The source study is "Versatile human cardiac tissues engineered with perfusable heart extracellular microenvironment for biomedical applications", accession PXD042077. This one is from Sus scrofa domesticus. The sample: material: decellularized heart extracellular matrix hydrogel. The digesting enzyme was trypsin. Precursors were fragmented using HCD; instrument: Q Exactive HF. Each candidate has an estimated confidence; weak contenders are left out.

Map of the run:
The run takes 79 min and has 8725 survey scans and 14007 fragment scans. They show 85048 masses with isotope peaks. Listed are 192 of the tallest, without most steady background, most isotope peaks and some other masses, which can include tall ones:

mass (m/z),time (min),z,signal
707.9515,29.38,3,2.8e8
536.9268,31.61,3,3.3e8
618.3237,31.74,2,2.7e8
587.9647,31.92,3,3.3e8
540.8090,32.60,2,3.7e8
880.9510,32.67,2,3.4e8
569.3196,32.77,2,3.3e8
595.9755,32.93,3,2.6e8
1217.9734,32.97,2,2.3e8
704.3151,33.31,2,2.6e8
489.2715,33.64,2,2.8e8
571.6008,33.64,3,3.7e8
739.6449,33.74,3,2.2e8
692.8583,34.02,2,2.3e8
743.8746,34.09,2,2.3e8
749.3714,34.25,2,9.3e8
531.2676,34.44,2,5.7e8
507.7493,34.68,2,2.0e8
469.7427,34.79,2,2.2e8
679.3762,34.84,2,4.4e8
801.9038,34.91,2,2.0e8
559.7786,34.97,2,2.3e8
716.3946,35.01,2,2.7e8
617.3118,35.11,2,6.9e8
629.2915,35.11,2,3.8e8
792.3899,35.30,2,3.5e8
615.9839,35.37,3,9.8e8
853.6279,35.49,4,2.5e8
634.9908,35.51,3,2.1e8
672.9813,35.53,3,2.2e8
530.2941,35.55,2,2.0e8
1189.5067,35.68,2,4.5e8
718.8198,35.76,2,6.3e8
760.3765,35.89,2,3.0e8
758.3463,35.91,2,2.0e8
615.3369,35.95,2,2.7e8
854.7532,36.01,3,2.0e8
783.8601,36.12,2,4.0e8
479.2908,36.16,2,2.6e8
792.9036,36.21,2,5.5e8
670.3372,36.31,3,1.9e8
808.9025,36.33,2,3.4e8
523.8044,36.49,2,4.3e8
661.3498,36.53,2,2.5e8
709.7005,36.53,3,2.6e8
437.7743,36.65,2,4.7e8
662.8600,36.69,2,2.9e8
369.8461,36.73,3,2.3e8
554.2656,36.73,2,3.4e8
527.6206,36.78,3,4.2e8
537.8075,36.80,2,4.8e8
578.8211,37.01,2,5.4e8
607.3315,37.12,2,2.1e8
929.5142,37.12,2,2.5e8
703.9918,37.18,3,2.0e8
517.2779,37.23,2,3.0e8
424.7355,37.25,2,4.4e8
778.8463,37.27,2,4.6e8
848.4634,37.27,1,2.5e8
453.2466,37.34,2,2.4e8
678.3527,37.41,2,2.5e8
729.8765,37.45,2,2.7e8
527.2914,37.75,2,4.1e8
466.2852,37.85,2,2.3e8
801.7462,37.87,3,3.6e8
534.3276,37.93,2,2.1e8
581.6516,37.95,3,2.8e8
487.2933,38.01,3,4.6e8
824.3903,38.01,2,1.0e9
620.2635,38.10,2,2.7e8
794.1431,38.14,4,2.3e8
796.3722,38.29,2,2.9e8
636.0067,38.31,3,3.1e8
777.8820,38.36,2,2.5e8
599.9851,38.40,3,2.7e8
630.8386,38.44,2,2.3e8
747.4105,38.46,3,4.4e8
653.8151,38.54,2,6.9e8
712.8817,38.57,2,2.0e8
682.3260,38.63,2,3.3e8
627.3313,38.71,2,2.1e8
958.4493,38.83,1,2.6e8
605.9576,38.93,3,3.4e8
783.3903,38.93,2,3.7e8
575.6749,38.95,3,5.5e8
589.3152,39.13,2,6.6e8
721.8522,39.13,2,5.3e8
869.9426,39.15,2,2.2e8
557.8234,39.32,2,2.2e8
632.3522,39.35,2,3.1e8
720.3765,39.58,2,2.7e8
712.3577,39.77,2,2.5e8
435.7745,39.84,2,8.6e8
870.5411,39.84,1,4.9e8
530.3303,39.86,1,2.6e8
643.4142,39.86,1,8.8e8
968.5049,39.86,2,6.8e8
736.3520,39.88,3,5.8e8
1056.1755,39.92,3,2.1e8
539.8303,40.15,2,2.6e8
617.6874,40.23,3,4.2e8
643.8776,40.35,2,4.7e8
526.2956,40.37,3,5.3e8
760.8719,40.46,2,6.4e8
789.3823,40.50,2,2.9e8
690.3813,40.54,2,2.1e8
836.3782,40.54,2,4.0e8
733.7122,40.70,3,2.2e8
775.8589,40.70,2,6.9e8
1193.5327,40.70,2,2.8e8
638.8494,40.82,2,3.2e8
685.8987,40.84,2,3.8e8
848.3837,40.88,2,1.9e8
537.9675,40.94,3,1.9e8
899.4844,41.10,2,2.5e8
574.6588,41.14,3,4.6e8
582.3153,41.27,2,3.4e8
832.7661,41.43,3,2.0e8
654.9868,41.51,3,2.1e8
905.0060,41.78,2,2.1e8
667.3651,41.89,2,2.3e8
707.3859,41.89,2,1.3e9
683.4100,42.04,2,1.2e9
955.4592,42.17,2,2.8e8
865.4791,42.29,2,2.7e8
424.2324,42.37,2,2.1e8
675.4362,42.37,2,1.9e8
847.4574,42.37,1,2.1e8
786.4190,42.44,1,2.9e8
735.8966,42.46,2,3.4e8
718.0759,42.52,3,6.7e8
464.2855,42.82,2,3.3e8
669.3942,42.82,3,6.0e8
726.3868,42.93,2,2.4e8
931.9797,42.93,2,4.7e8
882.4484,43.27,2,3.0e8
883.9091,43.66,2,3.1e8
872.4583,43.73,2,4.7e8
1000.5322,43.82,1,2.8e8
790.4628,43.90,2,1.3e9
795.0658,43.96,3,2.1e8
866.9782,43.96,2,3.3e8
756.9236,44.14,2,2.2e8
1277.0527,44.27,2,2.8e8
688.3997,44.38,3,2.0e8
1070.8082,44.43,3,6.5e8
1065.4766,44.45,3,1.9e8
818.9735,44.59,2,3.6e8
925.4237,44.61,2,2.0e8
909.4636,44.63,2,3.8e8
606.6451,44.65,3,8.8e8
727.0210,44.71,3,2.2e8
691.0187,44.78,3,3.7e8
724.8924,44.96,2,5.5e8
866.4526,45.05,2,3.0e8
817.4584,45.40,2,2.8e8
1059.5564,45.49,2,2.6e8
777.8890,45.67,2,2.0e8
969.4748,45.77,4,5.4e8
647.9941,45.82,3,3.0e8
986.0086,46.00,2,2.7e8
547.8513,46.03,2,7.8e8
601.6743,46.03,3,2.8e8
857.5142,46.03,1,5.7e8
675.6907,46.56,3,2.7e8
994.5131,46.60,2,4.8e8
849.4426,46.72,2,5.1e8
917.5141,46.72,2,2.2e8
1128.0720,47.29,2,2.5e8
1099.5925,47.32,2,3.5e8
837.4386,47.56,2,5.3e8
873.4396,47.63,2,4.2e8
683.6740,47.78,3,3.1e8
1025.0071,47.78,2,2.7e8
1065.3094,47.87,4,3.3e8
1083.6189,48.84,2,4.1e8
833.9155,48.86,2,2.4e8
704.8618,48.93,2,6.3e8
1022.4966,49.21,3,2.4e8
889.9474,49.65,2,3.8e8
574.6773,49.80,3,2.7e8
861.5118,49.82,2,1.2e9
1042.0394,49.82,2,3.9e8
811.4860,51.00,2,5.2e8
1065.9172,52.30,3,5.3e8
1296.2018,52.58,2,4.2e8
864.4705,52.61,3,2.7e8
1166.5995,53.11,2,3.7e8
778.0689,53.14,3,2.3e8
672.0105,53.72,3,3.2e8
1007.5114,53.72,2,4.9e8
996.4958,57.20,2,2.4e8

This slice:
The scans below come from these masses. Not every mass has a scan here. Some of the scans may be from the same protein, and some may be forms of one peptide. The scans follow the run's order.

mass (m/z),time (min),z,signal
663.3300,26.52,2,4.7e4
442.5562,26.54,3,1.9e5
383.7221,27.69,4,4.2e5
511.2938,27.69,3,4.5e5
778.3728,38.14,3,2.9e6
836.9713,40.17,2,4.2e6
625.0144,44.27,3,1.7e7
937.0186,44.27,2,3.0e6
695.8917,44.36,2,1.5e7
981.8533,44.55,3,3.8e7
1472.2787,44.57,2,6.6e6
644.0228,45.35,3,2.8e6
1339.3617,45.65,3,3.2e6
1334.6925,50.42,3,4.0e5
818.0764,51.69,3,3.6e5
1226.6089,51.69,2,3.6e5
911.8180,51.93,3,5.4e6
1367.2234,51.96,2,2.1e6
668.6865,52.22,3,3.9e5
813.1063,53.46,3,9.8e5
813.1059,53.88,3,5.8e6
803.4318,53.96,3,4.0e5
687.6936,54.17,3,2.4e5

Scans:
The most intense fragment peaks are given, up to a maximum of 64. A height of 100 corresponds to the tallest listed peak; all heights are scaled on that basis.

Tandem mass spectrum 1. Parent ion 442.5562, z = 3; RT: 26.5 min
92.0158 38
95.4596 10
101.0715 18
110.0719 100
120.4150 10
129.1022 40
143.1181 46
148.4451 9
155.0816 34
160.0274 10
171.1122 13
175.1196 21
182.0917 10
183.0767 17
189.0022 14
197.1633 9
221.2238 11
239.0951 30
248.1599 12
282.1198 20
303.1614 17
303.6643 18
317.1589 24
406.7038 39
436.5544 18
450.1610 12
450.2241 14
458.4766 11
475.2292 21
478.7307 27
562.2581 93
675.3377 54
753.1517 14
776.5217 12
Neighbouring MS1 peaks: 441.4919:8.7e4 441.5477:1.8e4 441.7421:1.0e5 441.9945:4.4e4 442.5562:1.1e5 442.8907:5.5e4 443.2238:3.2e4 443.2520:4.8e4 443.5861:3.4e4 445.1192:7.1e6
Leading candidate: QAGLGSHLSGNER
Certainty: almost certain, 99%
Protein: Transforming growth factor-beta-induced protein ig-h3 (TGFBI, O11780)
Peak identities: 101.0715 = a1 | 110.0719 = H immonium | 143.1181 = internal GL-28 | 171.1122 = internal GL | 175.1196 = y1 | 182.0917 = b2-18 | 183.0767 = b2-17 | 282.1198 = internal GSH | 317.1589 = b7-18^2 | 406.7038 = y7^2 | 436.5544 = precursor-18^3 | 450.2241 = y8^2 | 475.2292 = y4 | 478.7307 = y9^2 | 562.2581 = y5 | 675.3377 = y6

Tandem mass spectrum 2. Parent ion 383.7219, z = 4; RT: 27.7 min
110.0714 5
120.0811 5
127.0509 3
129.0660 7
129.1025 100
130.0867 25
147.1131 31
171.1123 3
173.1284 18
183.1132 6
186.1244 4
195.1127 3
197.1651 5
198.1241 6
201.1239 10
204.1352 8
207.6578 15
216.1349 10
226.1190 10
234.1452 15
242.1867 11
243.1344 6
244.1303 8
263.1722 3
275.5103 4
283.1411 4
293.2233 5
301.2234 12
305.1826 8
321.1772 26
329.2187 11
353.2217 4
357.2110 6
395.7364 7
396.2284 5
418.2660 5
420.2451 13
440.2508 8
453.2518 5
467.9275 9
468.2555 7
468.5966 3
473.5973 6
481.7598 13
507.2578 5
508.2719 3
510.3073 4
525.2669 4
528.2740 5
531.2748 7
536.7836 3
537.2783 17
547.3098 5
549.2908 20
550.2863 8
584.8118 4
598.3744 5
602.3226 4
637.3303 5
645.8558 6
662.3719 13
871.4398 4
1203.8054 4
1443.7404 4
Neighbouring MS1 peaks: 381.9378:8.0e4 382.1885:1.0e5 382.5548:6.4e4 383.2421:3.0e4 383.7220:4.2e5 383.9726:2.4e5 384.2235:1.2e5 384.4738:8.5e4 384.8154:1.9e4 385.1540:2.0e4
Leading candidate: LKSLQGDKLEVSSK
Certainty: almost certain, 99%
Protein: Transforming growth factor-beta-induced protein ig-h3 (TGFBI, O11780)
Peak identities: 129.1025 = y1-18 | 130.0867 = y1-17 | 147.1131 = y1 | 173.1284 = internal SL-28 | 183.1132 = internal SL-18 | 201.1239 = internal SL | 216.1349 = y2-18 | 234.1452 = y2 | 242.1867 = b2 | 243.1344 = internal LE | 244.1303 = internal DK | 301.2234 = a3 | 321.1772 = y3 | 329.2187 = b3 | 357.2110 = internal DKL | 395.7364 = y7^2 | 420.2451 = y4 | 453.2518 = y8^2 | 473.5973 = y13^3 | 481.7598 = y9^2 | 531.2748 = y5-18 | 536.7836 = y10-18^2 | 537.2783 = y10-17^2 | 549.2908 = y5 | 637.3303 = y12-17^2 | 645.8558 = y12^2 | 662.3719 = y6

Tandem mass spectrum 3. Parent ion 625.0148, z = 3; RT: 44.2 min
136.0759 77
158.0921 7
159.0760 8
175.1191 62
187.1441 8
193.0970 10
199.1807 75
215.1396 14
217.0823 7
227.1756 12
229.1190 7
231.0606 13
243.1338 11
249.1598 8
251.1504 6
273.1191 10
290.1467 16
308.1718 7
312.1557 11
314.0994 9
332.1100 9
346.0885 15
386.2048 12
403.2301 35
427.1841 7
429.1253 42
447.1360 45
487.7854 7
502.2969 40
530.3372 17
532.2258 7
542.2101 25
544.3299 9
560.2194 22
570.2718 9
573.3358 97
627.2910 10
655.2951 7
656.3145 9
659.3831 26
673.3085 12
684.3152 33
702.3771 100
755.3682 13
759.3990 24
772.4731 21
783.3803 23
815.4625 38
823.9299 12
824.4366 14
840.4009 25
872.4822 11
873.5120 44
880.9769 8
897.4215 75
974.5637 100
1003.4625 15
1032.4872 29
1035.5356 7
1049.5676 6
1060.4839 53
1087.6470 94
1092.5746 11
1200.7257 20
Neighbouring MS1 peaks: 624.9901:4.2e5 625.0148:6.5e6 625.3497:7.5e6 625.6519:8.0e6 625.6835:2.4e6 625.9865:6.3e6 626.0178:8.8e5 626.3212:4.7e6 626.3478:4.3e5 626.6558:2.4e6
Leading candidate: ILDDDTIITTLENLKR
Certainty: almost certain, 99%
Protein: Cytoplasmic dynein 1 heavy chain 1 (A0A480ITF4)
Peak identities: 158.0921 = y1-17 | 175.1191 = y1 | 199.1807 = a2 | 227.1756 = b2 | 314.0994 = internal DDT-18 | 332.1100 = internal DDT | 346.0885 = internal DDD | 447.1360 = internal DDDT | 487.7854 = y8^2 | 530.3372 = y4 | 544.3299 = y9^2 | 655.2951 = b6-18 | 659.3831 = y5 | 673.3085 = b6 | 772.4731 = y6 | 823.9299 = y14^2 | 824.4366 = y14^2 M+1 | 873.5120 = y7 | 974.5637 = y8 | 1087.6470 = y9 | 1200.7257 = y10

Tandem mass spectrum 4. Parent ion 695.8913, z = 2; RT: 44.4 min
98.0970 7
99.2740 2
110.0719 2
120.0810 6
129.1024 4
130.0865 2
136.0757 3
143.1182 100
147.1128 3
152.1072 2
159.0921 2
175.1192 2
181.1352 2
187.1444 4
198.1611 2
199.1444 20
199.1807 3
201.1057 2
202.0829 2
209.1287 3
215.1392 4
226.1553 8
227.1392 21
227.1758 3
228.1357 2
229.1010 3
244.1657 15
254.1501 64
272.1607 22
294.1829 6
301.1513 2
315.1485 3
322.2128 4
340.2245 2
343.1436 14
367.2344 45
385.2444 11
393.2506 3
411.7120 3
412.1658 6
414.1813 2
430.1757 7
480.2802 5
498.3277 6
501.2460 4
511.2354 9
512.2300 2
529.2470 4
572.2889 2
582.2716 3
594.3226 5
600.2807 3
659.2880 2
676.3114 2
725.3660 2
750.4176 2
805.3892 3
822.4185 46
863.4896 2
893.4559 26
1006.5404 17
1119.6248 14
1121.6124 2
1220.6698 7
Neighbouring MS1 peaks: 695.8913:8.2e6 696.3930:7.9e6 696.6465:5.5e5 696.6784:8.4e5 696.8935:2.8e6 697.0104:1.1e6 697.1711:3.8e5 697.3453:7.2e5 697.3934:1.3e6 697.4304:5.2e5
Leading candidate: (cam)-LTLLAPMNSVFK
Certainty: highly likely, 85%
Runners-up: something unlisted (less likely, 15%)
Protein: Transforming growth factor-beta-induced protein ig-h3 (TGFBI, O11780)
Peak identities: 120.0810 = F immonium | 129.1024 = y1-18 | 130.0865 = y1-17 | 143.1182 = a1 | 147.1128 = y1 | 187.1444 = internal TL-28 | 199.1807 = internal LL-28 | 201.1057 = internal PM-28 | 202.0829 = internal NS | 215.1392 = internal TL | 227.1758 = internal LL | 229.1010 = internal PM | 244.1657 = a2 | 254.1501 = b2-18 | 272.1607 = b2 | 294.1829 = y2 | 301.1513 = internal NSV | 343.1436 = internal PMN | 367.2344 = b3-18 | 385.2444 = b3 | 393.2506 = y3 | 411.7120 = y7^2 | 414.1813 = internal APMN | 430.1757 = internal PMNS | 480.2802 = y4 | 498.3277 = b4 | 529.2470 = internal PMNSV | 594.3226 = y5 | 676.3114 = internal PMNSVF | 725.3660 = y6 | 805.3892 = y7-17 | 822.4185 = y7 | 893.4559 = y8 | 1006.5404 = y9 | 1119.6248 = y10 | 1220.6698 = y11

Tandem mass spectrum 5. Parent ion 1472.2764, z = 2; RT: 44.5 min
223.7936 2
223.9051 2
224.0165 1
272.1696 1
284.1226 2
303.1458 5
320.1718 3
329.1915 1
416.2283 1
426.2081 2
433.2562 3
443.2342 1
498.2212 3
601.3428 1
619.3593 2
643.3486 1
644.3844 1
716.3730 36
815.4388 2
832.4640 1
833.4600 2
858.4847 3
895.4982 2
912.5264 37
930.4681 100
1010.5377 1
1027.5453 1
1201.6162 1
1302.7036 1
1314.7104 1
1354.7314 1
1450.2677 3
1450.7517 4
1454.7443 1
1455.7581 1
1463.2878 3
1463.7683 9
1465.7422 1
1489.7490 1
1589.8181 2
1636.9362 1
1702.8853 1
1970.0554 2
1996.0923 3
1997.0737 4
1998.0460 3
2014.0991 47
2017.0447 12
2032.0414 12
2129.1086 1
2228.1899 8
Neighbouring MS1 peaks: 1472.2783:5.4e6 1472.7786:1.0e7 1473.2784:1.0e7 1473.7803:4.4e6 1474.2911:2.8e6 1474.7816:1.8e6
Leading candidate: YRIPADVDPLTITSSLSSDGVLTVNGPR
Certainty: almost certain, 99%
Protein: Alpha-crystallin B chain (CRYAB, Q7M2W6)
Peak identities: 272.1696 = y2 | 284.1226 = internal PAD | 303.1458 = b2-17 | 320.1718 = b2 | 329.1915 = y3 | 416.2283 = b3-17 | 426.2081 = y4-17 | 433.2562 = b3 | 443.2342 = y4 | 498.2212 = internal PADVD | 601.3428 = b5 | 643.3486 = y6 | 716.3730 = b6 | 815.4388 = b7 | 895.4982 = y9-17 | 912.5264 = y9 | 930.4681 = b8 | 1010.5377 = y10-17 | 1027.5453 = y10 | 1201.6162 = y12 | 1314.7104 = y13 | 1354.7314 = b12 | 1455.7581 = b13 | 1463.2878 = precursor-18^2 | 1463.7683 = precursor-17^2 | 1589.8181 = y16 | 1702.8853 = y17 | 1996.0923 = y20-18 | 1997.0737 = y20-17 | 2014.0991 = y20 | 2032.0414 = b19 | 2129.1086 = y21 | 2228.1899 = y22

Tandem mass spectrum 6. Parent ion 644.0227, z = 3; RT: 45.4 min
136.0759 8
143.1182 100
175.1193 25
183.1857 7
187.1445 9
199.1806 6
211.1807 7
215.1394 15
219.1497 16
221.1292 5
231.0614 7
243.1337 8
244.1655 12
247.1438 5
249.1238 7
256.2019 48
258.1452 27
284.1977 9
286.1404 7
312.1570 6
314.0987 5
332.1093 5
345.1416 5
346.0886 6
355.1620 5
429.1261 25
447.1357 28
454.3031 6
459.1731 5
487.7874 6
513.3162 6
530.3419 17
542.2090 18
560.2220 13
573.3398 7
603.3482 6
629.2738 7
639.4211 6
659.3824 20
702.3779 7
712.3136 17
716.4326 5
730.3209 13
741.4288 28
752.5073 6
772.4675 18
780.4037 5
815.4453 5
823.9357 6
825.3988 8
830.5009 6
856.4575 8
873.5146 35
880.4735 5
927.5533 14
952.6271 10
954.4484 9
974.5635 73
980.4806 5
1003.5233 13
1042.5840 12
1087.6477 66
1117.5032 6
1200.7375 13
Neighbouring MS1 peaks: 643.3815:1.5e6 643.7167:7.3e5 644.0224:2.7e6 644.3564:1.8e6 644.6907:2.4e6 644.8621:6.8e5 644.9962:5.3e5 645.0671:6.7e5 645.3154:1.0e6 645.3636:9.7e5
Compared with scan 3, the neutral mass is about 57.02 Da heavier. Shared peaks include that scan's y5, y6, y7, y8, y8^2, y9, y10 and y14^2. Moved by the same mass: scan 3's b2 to 284.1977, b6 to 730.3209.
Leading candidate: (cam)-ILDDDTIITTLENLKR
Certainty: highly likely, 90%
Protein: Cytoplasmic dynein 1 heavy chain 1 (A0A480ITF4)
Peak identities: 143.1182 = a1 | 175.1193 = y1 | 187.1445 = internal TI-28 | 215.1394 = internal TI | 231.0614 = internal DD | 243.1337 = internal LE | 256.2019 = a2 | 284.1977 = b2 | 314.0987 = internal DDT-18 | 332.1093 = internal DDT | 346.0886 = internal DDD | 447.1357 = internal DDDT | 459.1731 = internal LDDD | 487.7874 = y8^2 | 513.3162 = y4-17 | 530.3419 = y4 | 629.2738 = b5 | 659.3824 = y5 | 712.3136 = b6-18 | 730.3209 = b6 | 772.4675 = y6 | 823.9357 = y14^2 | 825.3988 = b7-18 | 873.5146 = y7 | 880.4735 = y15^2 | 974.5635 = y8 | 1087.6477 = y9 | 1200.7375 = y10

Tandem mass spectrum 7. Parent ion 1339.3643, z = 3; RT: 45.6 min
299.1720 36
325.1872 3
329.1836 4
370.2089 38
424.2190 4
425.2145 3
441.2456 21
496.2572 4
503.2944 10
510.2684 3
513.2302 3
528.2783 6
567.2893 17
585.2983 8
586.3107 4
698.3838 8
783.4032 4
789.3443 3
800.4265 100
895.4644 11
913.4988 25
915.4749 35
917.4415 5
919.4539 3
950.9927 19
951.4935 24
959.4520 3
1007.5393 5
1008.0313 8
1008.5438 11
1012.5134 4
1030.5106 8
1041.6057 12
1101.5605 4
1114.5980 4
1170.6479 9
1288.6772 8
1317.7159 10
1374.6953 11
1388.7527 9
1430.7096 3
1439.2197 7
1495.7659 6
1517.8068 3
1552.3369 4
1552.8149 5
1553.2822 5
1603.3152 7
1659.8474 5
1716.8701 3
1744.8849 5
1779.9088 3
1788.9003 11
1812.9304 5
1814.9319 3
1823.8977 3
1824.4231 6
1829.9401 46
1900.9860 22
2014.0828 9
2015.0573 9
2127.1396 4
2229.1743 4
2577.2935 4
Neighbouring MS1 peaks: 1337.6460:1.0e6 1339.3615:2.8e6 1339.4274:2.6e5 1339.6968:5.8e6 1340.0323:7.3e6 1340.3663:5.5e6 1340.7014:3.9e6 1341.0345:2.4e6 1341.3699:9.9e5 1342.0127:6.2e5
Leading candidate: (cam)-AAVAASGLNTLLEGDGQYTLLAPTNEAFEKIPAETLNR
Certainty: more likely than not, 75%
Runners-up: something unlisted (less likely, 25%)
Protein: a variant or close relative of Transforming growth factor-beta-induced protein ig-h3 (TGFBI, O11780), if the peptide is right
Peak identities: 299.1720 = b3 | 329.1836 = internal LNT | 370.2089 = b4 | 441.2456 = b5 | 503.2944 = y4 | 510.2684 = b6-18 | 513.2302 = internal PTNEA | 528.2783 = b6 | 567.2893 = b7-18 | 585.2983 = b7 | 698.3838 = b8 | 783.4032 = y7-17 | 800.4265 = y7 | 895.4644 = b10-18 | 915.4749 = y16^2 | 950.9927 = y17^2 | 951.4935 = y17^2 M+1 | 1007.5393 = y18^2 | 1008.5438 = b11-18 | 1041.6057 = y9 | 1114.5980 = y20^2 | 1170.6479 = y10 | 1288.6772 = y23^2 | 1317.7159 = y11 | 1374.6953 = y25^2 | 1388.7527 = y12 | 1430.7096 = y26-17^2 | 1439.2197 = y26^2 | 1495.7659 = y27^2 | 1517.8068 = y13 | 1659.8474 = y30^2 | 1779.9088 = y33-17^2 | 1814.9319 = y34-18^2 | 1829.9401 = y16 | 1900.9860 = y17 | 2127.1396 = y19

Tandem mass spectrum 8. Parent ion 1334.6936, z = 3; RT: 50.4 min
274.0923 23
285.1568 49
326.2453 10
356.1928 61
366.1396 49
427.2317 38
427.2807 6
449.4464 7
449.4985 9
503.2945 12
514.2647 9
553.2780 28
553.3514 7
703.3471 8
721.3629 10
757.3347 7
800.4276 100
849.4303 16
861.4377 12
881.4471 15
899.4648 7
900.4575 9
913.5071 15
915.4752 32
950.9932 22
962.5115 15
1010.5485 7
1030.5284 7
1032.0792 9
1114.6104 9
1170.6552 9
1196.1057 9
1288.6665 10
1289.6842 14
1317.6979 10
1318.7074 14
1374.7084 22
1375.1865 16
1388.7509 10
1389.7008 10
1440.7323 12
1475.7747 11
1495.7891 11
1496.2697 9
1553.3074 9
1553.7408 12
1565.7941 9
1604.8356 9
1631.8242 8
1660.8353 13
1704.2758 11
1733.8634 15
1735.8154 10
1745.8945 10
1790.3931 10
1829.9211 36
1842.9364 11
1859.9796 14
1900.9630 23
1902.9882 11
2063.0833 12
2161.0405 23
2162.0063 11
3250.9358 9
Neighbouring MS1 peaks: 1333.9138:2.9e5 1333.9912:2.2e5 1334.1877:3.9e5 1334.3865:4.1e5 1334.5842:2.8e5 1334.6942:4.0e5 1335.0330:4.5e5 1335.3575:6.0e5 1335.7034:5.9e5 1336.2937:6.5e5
Leading candidate: (carb)-AAVAASGLNTLLEGDGQYTLLAPTNEAFEKIPAETLNR
Certainty: about even, 40%
Runners-up: something unlisted (about even, 60%)
Protein: a variant or close relative of Transforming growth factor-beta-induced protein ig-h3 (TGFBI, O11780), if the peptide is right
Peak identities: 285.1568 = b3 | 356.1928 = b4 | 427.2317 = b5 | 503.2945 = y4 | 514.2647 = b6 | 553.2780 = b7-18 | 800.4276 = y7 | 881.4471 = b10-18 | 899.4648 = b10 | 913.5071 = y8 | 915.4752 = y16^2 | 950.9932 = y17^2 | 1114.6104 = y20^2 | 1170.6552 = y10 | 1288.6665 = y23^2 | 1317.6979 = y11 | 1318.7074 = y11 M+1 | 1374.7084 = y25^2 | 1388.7509 = y12 | 1631.8242 = y14 | 1829.9211 = y16 | 1900.9630 = y17

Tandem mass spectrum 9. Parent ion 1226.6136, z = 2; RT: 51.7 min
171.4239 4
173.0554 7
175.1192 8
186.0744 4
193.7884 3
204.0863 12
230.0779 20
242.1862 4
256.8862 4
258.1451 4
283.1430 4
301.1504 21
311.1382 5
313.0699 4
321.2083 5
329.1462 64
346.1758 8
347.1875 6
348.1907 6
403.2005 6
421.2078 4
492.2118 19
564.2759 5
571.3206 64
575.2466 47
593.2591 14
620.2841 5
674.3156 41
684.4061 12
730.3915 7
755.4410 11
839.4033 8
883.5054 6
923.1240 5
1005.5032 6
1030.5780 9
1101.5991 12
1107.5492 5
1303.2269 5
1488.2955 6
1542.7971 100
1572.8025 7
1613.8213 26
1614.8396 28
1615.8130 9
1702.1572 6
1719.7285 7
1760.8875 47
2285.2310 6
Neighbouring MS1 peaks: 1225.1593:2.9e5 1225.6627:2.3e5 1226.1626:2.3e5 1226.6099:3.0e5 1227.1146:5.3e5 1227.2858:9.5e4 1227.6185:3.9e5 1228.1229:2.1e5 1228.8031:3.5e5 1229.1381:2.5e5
Leading candidate: (carb)-EGVYTVFAPTNEAFQALPLGER
Certainty: highly likely, 90%
Protein: Transforming growth factor-beta-induced protein ig-h3 (TGFBI, O11780)
Peak identities: 173.0554 = b1 | 175.1192 = y1 | 230.0779 = b2 | 301.1504 = a3 | 311.1382 = b3-18 | 329.1462 = b3 | 348.1907 = internal TVF | 421.2078 = internal GVYT | 492.2118 = b4 | 571.3206 = y5 | 575.2466 = b5-18 | 593.2591 = b5 | 674.3156 = b6-18 | 684.4061 = y6 | 755.4410 = y7 | 839.4033 = b7 | 883.5054 = y8 | 1030.5780 = y9 | 1101.5991 = y10 | 1542.7971 = y14 | 1613.8213 = y15 | 1760.8875 = y16

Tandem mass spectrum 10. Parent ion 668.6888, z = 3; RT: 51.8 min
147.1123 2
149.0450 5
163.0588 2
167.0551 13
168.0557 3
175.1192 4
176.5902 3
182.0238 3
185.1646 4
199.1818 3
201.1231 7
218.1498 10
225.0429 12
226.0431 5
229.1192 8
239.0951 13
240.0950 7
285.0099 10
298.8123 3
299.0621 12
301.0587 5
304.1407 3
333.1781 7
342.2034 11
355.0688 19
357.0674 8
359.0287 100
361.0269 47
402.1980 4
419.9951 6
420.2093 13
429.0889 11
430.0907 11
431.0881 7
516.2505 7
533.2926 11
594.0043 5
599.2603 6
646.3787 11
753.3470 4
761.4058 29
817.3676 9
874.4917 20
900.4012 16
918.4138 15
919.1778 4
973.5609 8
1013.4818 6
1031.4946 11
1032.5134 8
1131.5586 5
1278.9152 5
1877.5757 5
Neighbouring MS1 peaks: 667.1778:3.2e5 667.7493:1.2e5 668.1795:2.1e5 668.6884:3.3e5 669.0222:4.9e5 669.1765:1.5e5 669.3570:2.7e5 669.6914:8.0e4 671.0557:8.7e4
Leading candidate: FNAHEFATLVIDILSDAK
Certainty: almost certain, 99%
Protein: GIT ArfGAP 2 (GIT2, A0A8D1R5G4)
Peak identities: 147.1123 = y1 | 201.1231 = y2-17 | 218.1498 = y2 | 333.1781 = y3 | 342.2034 = internal IDI | 402.1980 = y4-18 | 420.2093 = y4 | 516.2505 = b9^2 | 533.2926 = y5 | 599.2603 = b5 | 646.3787 = y6 | 761.4058 = y7 | 817.3676 = b7 | 874.4917 = y8 | 900.4012 = b8-18 | 918.4138 = b8 | 973.5609 = y9 | 1013.4818 = b9-18 | 1031.4946 = b9

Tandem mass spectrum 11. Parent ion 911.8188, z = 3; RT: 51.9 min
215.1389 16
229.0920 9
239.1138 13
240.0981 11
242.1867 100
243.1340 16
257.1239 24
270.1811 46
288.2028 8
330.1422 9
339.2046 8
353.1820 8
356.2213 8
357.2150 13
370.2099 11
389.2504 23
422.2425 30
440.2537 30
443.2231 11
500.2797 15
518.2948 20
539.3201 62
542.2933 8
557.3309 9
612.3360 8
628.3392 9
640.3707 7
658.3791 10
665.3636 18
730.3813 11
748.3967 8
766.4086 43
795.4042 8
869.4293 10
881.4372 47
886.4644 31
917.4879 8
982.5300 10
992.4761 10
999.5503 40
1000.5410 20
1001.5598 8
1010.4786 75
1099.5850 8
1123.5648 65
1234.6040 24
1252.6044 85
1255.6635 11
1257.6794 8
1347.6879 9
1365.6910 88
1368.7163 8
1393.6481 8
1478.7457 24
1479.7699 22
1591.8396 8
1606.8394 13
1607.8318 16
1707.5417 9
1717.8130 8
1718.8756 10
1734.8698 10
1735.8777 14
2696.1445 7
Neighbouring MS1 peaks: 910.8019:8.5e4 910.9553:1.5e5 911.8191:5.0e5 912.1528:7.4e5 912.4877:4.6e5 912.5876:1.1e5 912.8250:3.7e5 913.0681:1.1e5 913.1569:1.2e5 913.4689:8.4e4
Leading candidate: (cam)-VISTVTNNIQQIIEIEDTFETLR
Certainty: about even, 60%
Runners-up: something unlisted (about even, 40%)
Protein: Transforming growth factor-beta-induced protein ig-h3 (TGFBI, O11780), if the peptide is right
Peak identities: 215.1389 = internal TL | 229.0920 = internal NN | 242.1867 = a2 | 243.1340 = internal IE | 257.1239 = internal QQ | 270.1811 = b2 | 288.2028 = y2 | 330.1422 = internal TNN | 339.2046 = b3-18 | 356.2213 = internal IIE | 357.2150 = b3 | 370.2099 = internal IQQ | 389.2504 = y3 | 440.2537 = b4-18 | 443.2231 = internal TNNI | 500.2797 = y4-18 | 518.2948 = y4 | 539.3201 = b5-18 | 557.3309 = b5 | 640.3707 = b6-18 | 658.3791 = b6 | 665.3636 = y5 | 748.3967 = y6-18 | 766.4086 = y6 | 795.4042 = y13-17^2 | 869.4293 = b8-17 | 881.4372 = y7 | 886.4644 = b8 | 982.5300 = b9-17 | 992.4761 = y8-18 | 999.5503 = b9 | 1010.4786 = y8 | 1123.5648 = y9 | 1234.6040 = y10-18 | 1252.6044 = y10 | 1255.6635 = b11 | 1347.6879 = y11-18 | 1365.6910 = y11 | 1606.8394 = y13 | 1607.8318 = y13 M+1

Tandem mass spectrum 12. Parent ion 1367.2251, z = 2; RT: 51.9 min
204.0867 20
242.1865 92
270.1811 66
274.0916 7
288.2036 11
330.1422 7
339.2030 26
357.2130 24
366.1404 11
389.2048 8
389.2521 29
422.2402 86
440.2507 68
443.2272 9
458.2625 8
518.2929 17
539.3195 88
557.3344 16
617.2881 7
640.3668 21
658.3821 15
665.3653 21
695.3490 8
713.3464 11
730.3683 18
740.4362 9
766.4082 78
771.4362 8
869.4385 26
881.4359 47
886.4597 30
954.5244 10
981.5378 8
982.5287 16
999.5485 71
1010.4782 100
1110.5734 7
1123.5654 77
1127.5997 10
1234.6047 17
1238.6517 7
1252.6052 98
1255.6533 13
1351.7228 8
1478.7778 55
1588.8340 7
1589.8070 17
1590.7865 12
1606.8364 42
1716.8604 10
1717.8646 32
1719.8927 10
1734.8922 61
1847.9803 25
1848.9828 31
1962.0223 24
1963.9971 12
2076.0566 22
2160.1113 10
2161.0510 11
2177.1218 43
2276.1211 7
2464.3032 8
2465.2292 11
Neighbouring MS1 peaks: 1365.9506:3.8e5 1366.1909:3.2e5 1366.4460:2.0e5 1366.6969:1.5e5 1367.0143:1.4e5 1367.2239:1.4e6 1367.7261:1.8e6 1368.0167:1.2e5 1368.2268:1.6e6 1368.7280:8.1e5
Leading candidate: (cam)-VISTVTNNIQQIIEIEDTFETLR
Certainty: about even, 40%
Runners-up: something unlisted (about even, 60%)
Protein: Transforming growth factor-beta-induced protein ig-h3 (TGFBI, O11780), if the peptide is right
Peak identities: 242.1865 = a2 | 270.1811 = b2 | 288.2036 = y2 | 330.1422 = internal TNN | 339.2030 = b3-18 | 357.2130 = b3 | 389.2048 = internal STVT | 389.2521 = y3 | 440.2507 = b4-18 | 443.2272 = internal TNNI | 458.2625 = b4 | 518.2929 = y4 | 539.3195 = b5-18 | 557.3344 = b5 | 640.3668 = b6-18 | 658.3821 = b6 | 665.3653 = y5 | 766.4082 = y6 | 869.4385 = b8-17 | 881.4359 = y7 | 886.4597 = b8 | 981.5378 = b9-18 | 982.5287 = b9-17 | 999.5485 = b9 | 1010.4782 = y8 | 1110.5734 = b10-17 | 1123.5654 = y9 | 1127.5997 = b10 | 1234.6047 = y10-18 | 1238.6517 = b11-17 | 1252.6052 = y10 | 1255.6533 = b11 | 1351.7228 = b12-17 | 1478.7778 = y12 | 1588.8340 = y13-18 | 1589.8070 = y13-17 | 1606.8364 = y13 | 1716.8604 = y14-18 | 1717.8646 = y14-17 | 1734.8922 = y14 | 1847.9803 = y15 | 1848.9828 = y15 M+1 | 1962.0223 = y16 | 2076.0566 = y17 | 2160.1113 = y18-17 | 2177.1218 = y18

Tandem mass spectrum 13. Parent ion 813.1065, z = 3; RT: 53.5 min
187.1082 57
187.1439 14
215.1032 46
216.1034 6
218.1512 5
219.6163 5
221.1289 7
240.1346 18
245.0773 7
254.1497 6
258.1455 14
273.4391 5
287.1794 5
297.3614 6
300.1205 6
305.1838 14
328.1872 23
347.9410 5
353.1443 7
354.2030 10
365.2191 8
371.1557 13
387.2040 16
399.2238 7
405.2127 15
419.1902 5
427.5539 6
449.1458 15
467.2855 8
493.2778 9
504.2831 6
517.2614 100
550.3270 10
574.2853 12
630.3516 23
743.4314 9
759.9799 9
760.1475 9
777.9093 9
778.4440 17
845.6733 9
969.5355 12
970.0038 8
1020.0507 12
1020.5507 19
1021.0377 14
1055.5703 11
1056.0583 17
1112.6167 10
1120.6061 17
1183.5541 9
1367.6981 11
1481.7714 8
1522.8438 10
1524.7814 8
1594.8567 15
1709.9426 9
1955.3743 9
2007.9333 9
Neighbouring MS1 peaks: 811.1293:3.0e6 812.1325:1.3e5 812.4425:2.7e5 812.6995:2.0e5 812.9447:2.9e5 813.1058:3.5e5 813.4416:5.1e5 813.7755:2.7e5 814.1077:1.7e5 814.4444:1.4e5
Leading candidate: DVLATNGVIHFIDE(cam)LLIPDSAK
Certainty: less likely, 30%
Runners-up: DVLATNGVIH(cam)FIDELLIPDSAK (less likely, 25%); DVLATNGVIHFID(cam)ELLIPDSAK (less likely, 20%); something unlisted (less likely, 25%)
These differ only in where the modification sits.
Protein: Transforming growth factor-beta-induced protein ig-h3 (TGFBI, O11780), if the peptide is right
Peak identities (first sequence): 187.1082 = a2 | 215.1032 = b2 | 218.1512 = y2 | 300.1205 = internal PDS | 305.1838 = y3 | 328.1872 = b3 | 371.1557 = internal PDSA | 399.2238 = b4 | 517.2614 = y5 | 630.3516 = y6 | 743.4314 = y7 | 777.9093 = y13^2 | 969.5355 = y17^2 | 1020.0507 = y18^2 | 1020.5507 = b10 | 1055.5703 = y19^2

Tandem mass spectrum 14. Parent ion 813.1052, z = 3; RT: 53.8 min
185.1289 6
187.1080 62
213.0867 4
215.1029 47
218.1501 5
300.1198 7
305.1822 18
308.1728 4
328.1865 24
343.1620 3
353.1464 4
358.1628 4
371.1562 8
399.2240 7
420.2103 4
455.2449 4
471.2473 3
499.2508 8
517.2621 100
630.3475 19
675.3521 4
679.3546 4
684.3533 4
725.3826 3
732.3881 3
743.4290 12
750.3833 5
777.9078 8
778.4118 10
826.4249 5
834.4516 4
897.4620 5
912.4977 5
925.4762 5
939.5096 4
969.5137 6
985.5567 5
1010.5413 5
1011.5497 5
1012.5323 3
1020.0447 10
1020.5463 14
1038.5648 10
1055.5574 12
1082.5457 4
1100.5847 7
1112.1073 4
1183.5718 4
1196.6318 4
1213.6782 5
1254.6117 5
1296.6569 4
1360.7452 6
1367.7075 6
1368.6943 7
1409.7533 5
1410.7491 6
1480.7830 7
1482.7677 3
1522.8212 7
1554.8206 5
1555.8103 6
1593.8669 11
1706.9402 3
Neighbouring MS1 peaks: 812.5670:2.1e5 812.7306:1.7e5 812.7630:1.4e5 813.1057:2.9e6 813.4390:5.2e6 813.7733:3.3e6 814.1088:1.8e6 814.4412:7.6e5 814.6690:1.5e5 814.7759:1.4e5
Leading candidate: DVLATNGVIH(cam)FIDELLIPDSAK
Certainty: more likely than not, 70%
Runners-up: something unlisted (less likely, 30%)
Protein: Transforming growth factor-beta-induced protein ig-h3 (TGFBI, O11780), if the peptide is right
Peak identities: 185.1289 = internal LA | 187.1080 = a2 | 213.0867 = internal PD | 215.1029 = b2 | 218.1501 = y2 | 300.1198 = internal PDS | 305.1822 = y3 | 308.1728 = internal IH(cam) | 328.1865 = b3 | 358.1628 = internal IDE | 371.1562 = internal PDSA | 399.2240 = b4 | 420.2103 = y4 | 471.2473 = internal IDEL | 499.2508 = y5-18 | 517.2621 = y5 | 630.3475 = y6 | 743.4290 = y7 | 777.9078 = y13^2 | 778.4118 = y13^2 M+1 | 834.4516 = y14^2 | 912.4977 = y16^2 | 969.5137 = y17^2 | 985.5567 = y9 | 1020.0447 = y18^2 | 1020.5463 = y18^2 M+1 | 1055.5574 = y19^2 | 1100.5847 = y10 | 1112.1073 = y20^2 | 1196.6318 = y11-17 | 1213.6782 = y11 | 1360.7452 = y12 | 1554.8206 = y13

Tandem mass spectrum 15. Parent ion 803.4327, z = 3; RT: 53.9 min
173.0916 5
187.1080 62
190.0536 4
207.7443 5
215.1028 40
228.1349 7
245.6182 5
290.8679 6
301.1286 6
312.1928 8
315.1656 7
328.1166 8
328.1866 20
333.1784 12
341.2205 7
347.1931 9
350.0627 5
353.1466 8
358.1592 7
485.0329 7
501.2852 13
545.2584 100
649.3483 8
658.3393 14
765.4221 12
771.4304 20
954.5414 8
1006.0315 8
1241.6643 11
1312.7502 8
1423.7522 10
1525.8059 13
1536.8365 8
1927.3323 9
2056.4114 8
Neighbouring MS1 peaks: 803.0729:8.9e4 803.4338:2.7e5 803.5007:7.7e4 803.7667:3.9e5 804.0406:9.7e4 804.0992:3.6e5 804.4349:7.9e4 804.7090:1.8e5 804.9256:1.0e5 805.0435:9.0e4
Leading candidate: DVLATNGVIHFIDELLIPDS(fo)AK
Certainty: about even, 40%
Runners-up: something unlisted (about even, 60%)
Protein: Transforming growth factor-beta-induced protein ig-h3 (TGFBI, O11780), if the peptide is right
Peak identities: 173.0916 = internal AT | 187.1080 = a2 | 215.1028 = b2 | 315.1656 = y3-18 | 328.1166 = internal PDS(fo) | 328.1866 = b3 | 333.1784 = y3 | 358.1592 = internal IDE | 545.2584 = y5 | 658.3393 = y6 | 771.4304 = y7 | 1241.6643 = y11 | 1525.8059 = y13

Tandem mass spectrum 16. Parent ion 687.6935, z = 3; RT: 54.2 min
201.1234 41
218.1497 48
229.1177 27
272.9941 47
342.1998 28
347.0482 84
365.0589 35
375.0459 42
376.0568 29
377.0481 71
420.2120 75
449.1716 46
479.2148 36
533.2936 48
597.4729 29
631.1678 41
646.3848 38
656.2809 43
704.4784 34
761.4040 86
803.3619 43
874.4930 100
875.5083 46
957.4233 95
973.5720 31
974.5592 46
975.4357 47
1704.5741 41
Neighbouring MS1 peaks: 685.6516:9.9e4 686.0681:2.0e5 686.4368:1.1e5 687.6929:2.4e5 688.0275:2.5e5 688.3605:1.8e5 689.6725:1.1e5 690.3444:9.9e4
Compared with scan 10, the neutral mass is about 57.01 Da heavier. The peaks in common include scan 10's y2, y4, y5, y6, y7, y8 and y9. Moved by the same mass: scan 10's b5 to 656.2809, b8 to 975.4357.
Leading candidate: (cam)-FNAHEFATLVIDILSDAK
Certainty: about even, 55%
Runners-up: FNAH(cam)EFATLVIDILSDAK (less likely, 15%); something unlisted (less likely, 30%)
These differ only in where the modification sits.
Protein: GIT ArfGAP 2 (GIT2, A0A8D1R5G4), if the peptide is right
Peak identities (first sequence): 201.1234 = y2-17 | 218.1497 = y2 | 229.1177 = internal ID | 420.2120 = y4 | 479.2148 = b8-18^2 | 533.2936 = y5 | 646.3848 = y6 | 656.2809 = b5 | 761.4040 = y7 | 803.3619 = b6 | 874.4930 = y8 | 957.4233 = b8-18 | 973.5720 = y9 | 975.4357 = b8

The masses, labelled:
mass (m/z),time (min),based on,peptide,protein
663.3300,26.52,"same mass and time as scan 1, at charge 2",QAGLGSHLSGNER,TGFBI
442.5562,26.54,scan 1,QAGLGSHLSGNER,TGFBI
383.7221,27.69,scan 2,LKSLQGDKLEVSSK,TGFBI
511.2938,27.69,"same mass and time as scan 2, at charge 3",LKSLQGDKLEVSSK,TGFBI
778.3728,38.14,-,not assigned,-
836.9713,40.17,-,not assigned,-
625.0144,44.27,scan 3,ILDDDTIITTLENLKR,Cytoplasmic dynein 1 heavy chain 1 (A0A480ITF4)
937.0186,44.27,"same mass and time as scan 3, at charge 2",ILDDDTIITTLENLKR,Cytoplasmic dynein 1 heavy chain 1 (A0A480ITF4)
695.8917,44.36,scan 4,(cam)-LTLLAPMNSVFK,TGFBI
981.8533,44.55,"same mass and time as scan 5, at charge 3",YRIPADVDPLTITSSLSSDGVLTVNGPR,CRYAB
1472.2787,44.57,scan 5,YRIPADVDPLTITSSLSSDGVLTVNGPR,CRYAB
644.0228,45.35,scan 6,(cam)-ILDDDTIITTLENLKR,Cytoplasmic dynein 1 heavy chain 1 (A0A480ITF4)
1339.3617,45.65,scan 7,(cam)-AAVAASGLNTLLEGDGQYTLLAPTNEAFEKIPAETLNR (uncertain),"a variant or close relative of TGFBI, if the peptide is right"
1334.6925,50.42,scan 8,(carb)-AAVAASGLNTLLEGDGQYTLLAPTNEAFEKIPAETLNR (only a guess),"a variant or close relative of TGFBI, if the peptide is right"
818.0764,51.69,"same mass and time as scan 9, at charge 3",(carb)-EGVYTVFAPTNEAFQALPLGER,TGFBI
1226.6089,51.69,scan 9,(carb)-EGVYTVFAPTNEAFQALPLGER,TGFBI
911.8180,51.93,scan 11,(cam)-VISTVTNNIQQIIEIEDTFETLR (uncertain),"TGFBI, if the peptide is right"
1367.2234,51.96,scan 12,(cam)-VISTVTNNIQQIIEIEDTFETLR (only a guess),"TGFBI, if the peptide is right"
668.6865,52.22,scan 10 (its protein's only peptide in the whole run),FNAHEFATLVIDILSDAK,GIT2 (rests on one peptide)
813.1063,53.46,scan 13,DVLATNGVIHFIDE(cam)LLIPDSAK (only a guess),"TGFBI, if the peptide is right"
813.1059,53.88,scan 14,DVLATNGVIH(cam)FIDELLIPDSAK (uncertain),"TGFBI, if the peptide is right"
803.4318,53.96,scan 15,DVLATNGVIHFIDELLIPDS(fo)AK (only a guess),"TGFBI, if the peptide is right"
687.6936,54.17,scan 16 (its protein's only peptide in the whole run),(cam)-FNAHEFATLVIDILSDAK (uncertain),"GIT2, if the peptide is right (rests on one peptide)"

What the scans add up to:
- Scans 1, 2, 4 and 9: 4 peptides of Transforming growth factor-beta-induced protein ig-h3 (TGFBI, O11780). These scans cover residues 397-421, 534-555 and 589-602 of its 683 residues. Scans 7, 8, 11, 12, 13, 14 and 15 may belong here too.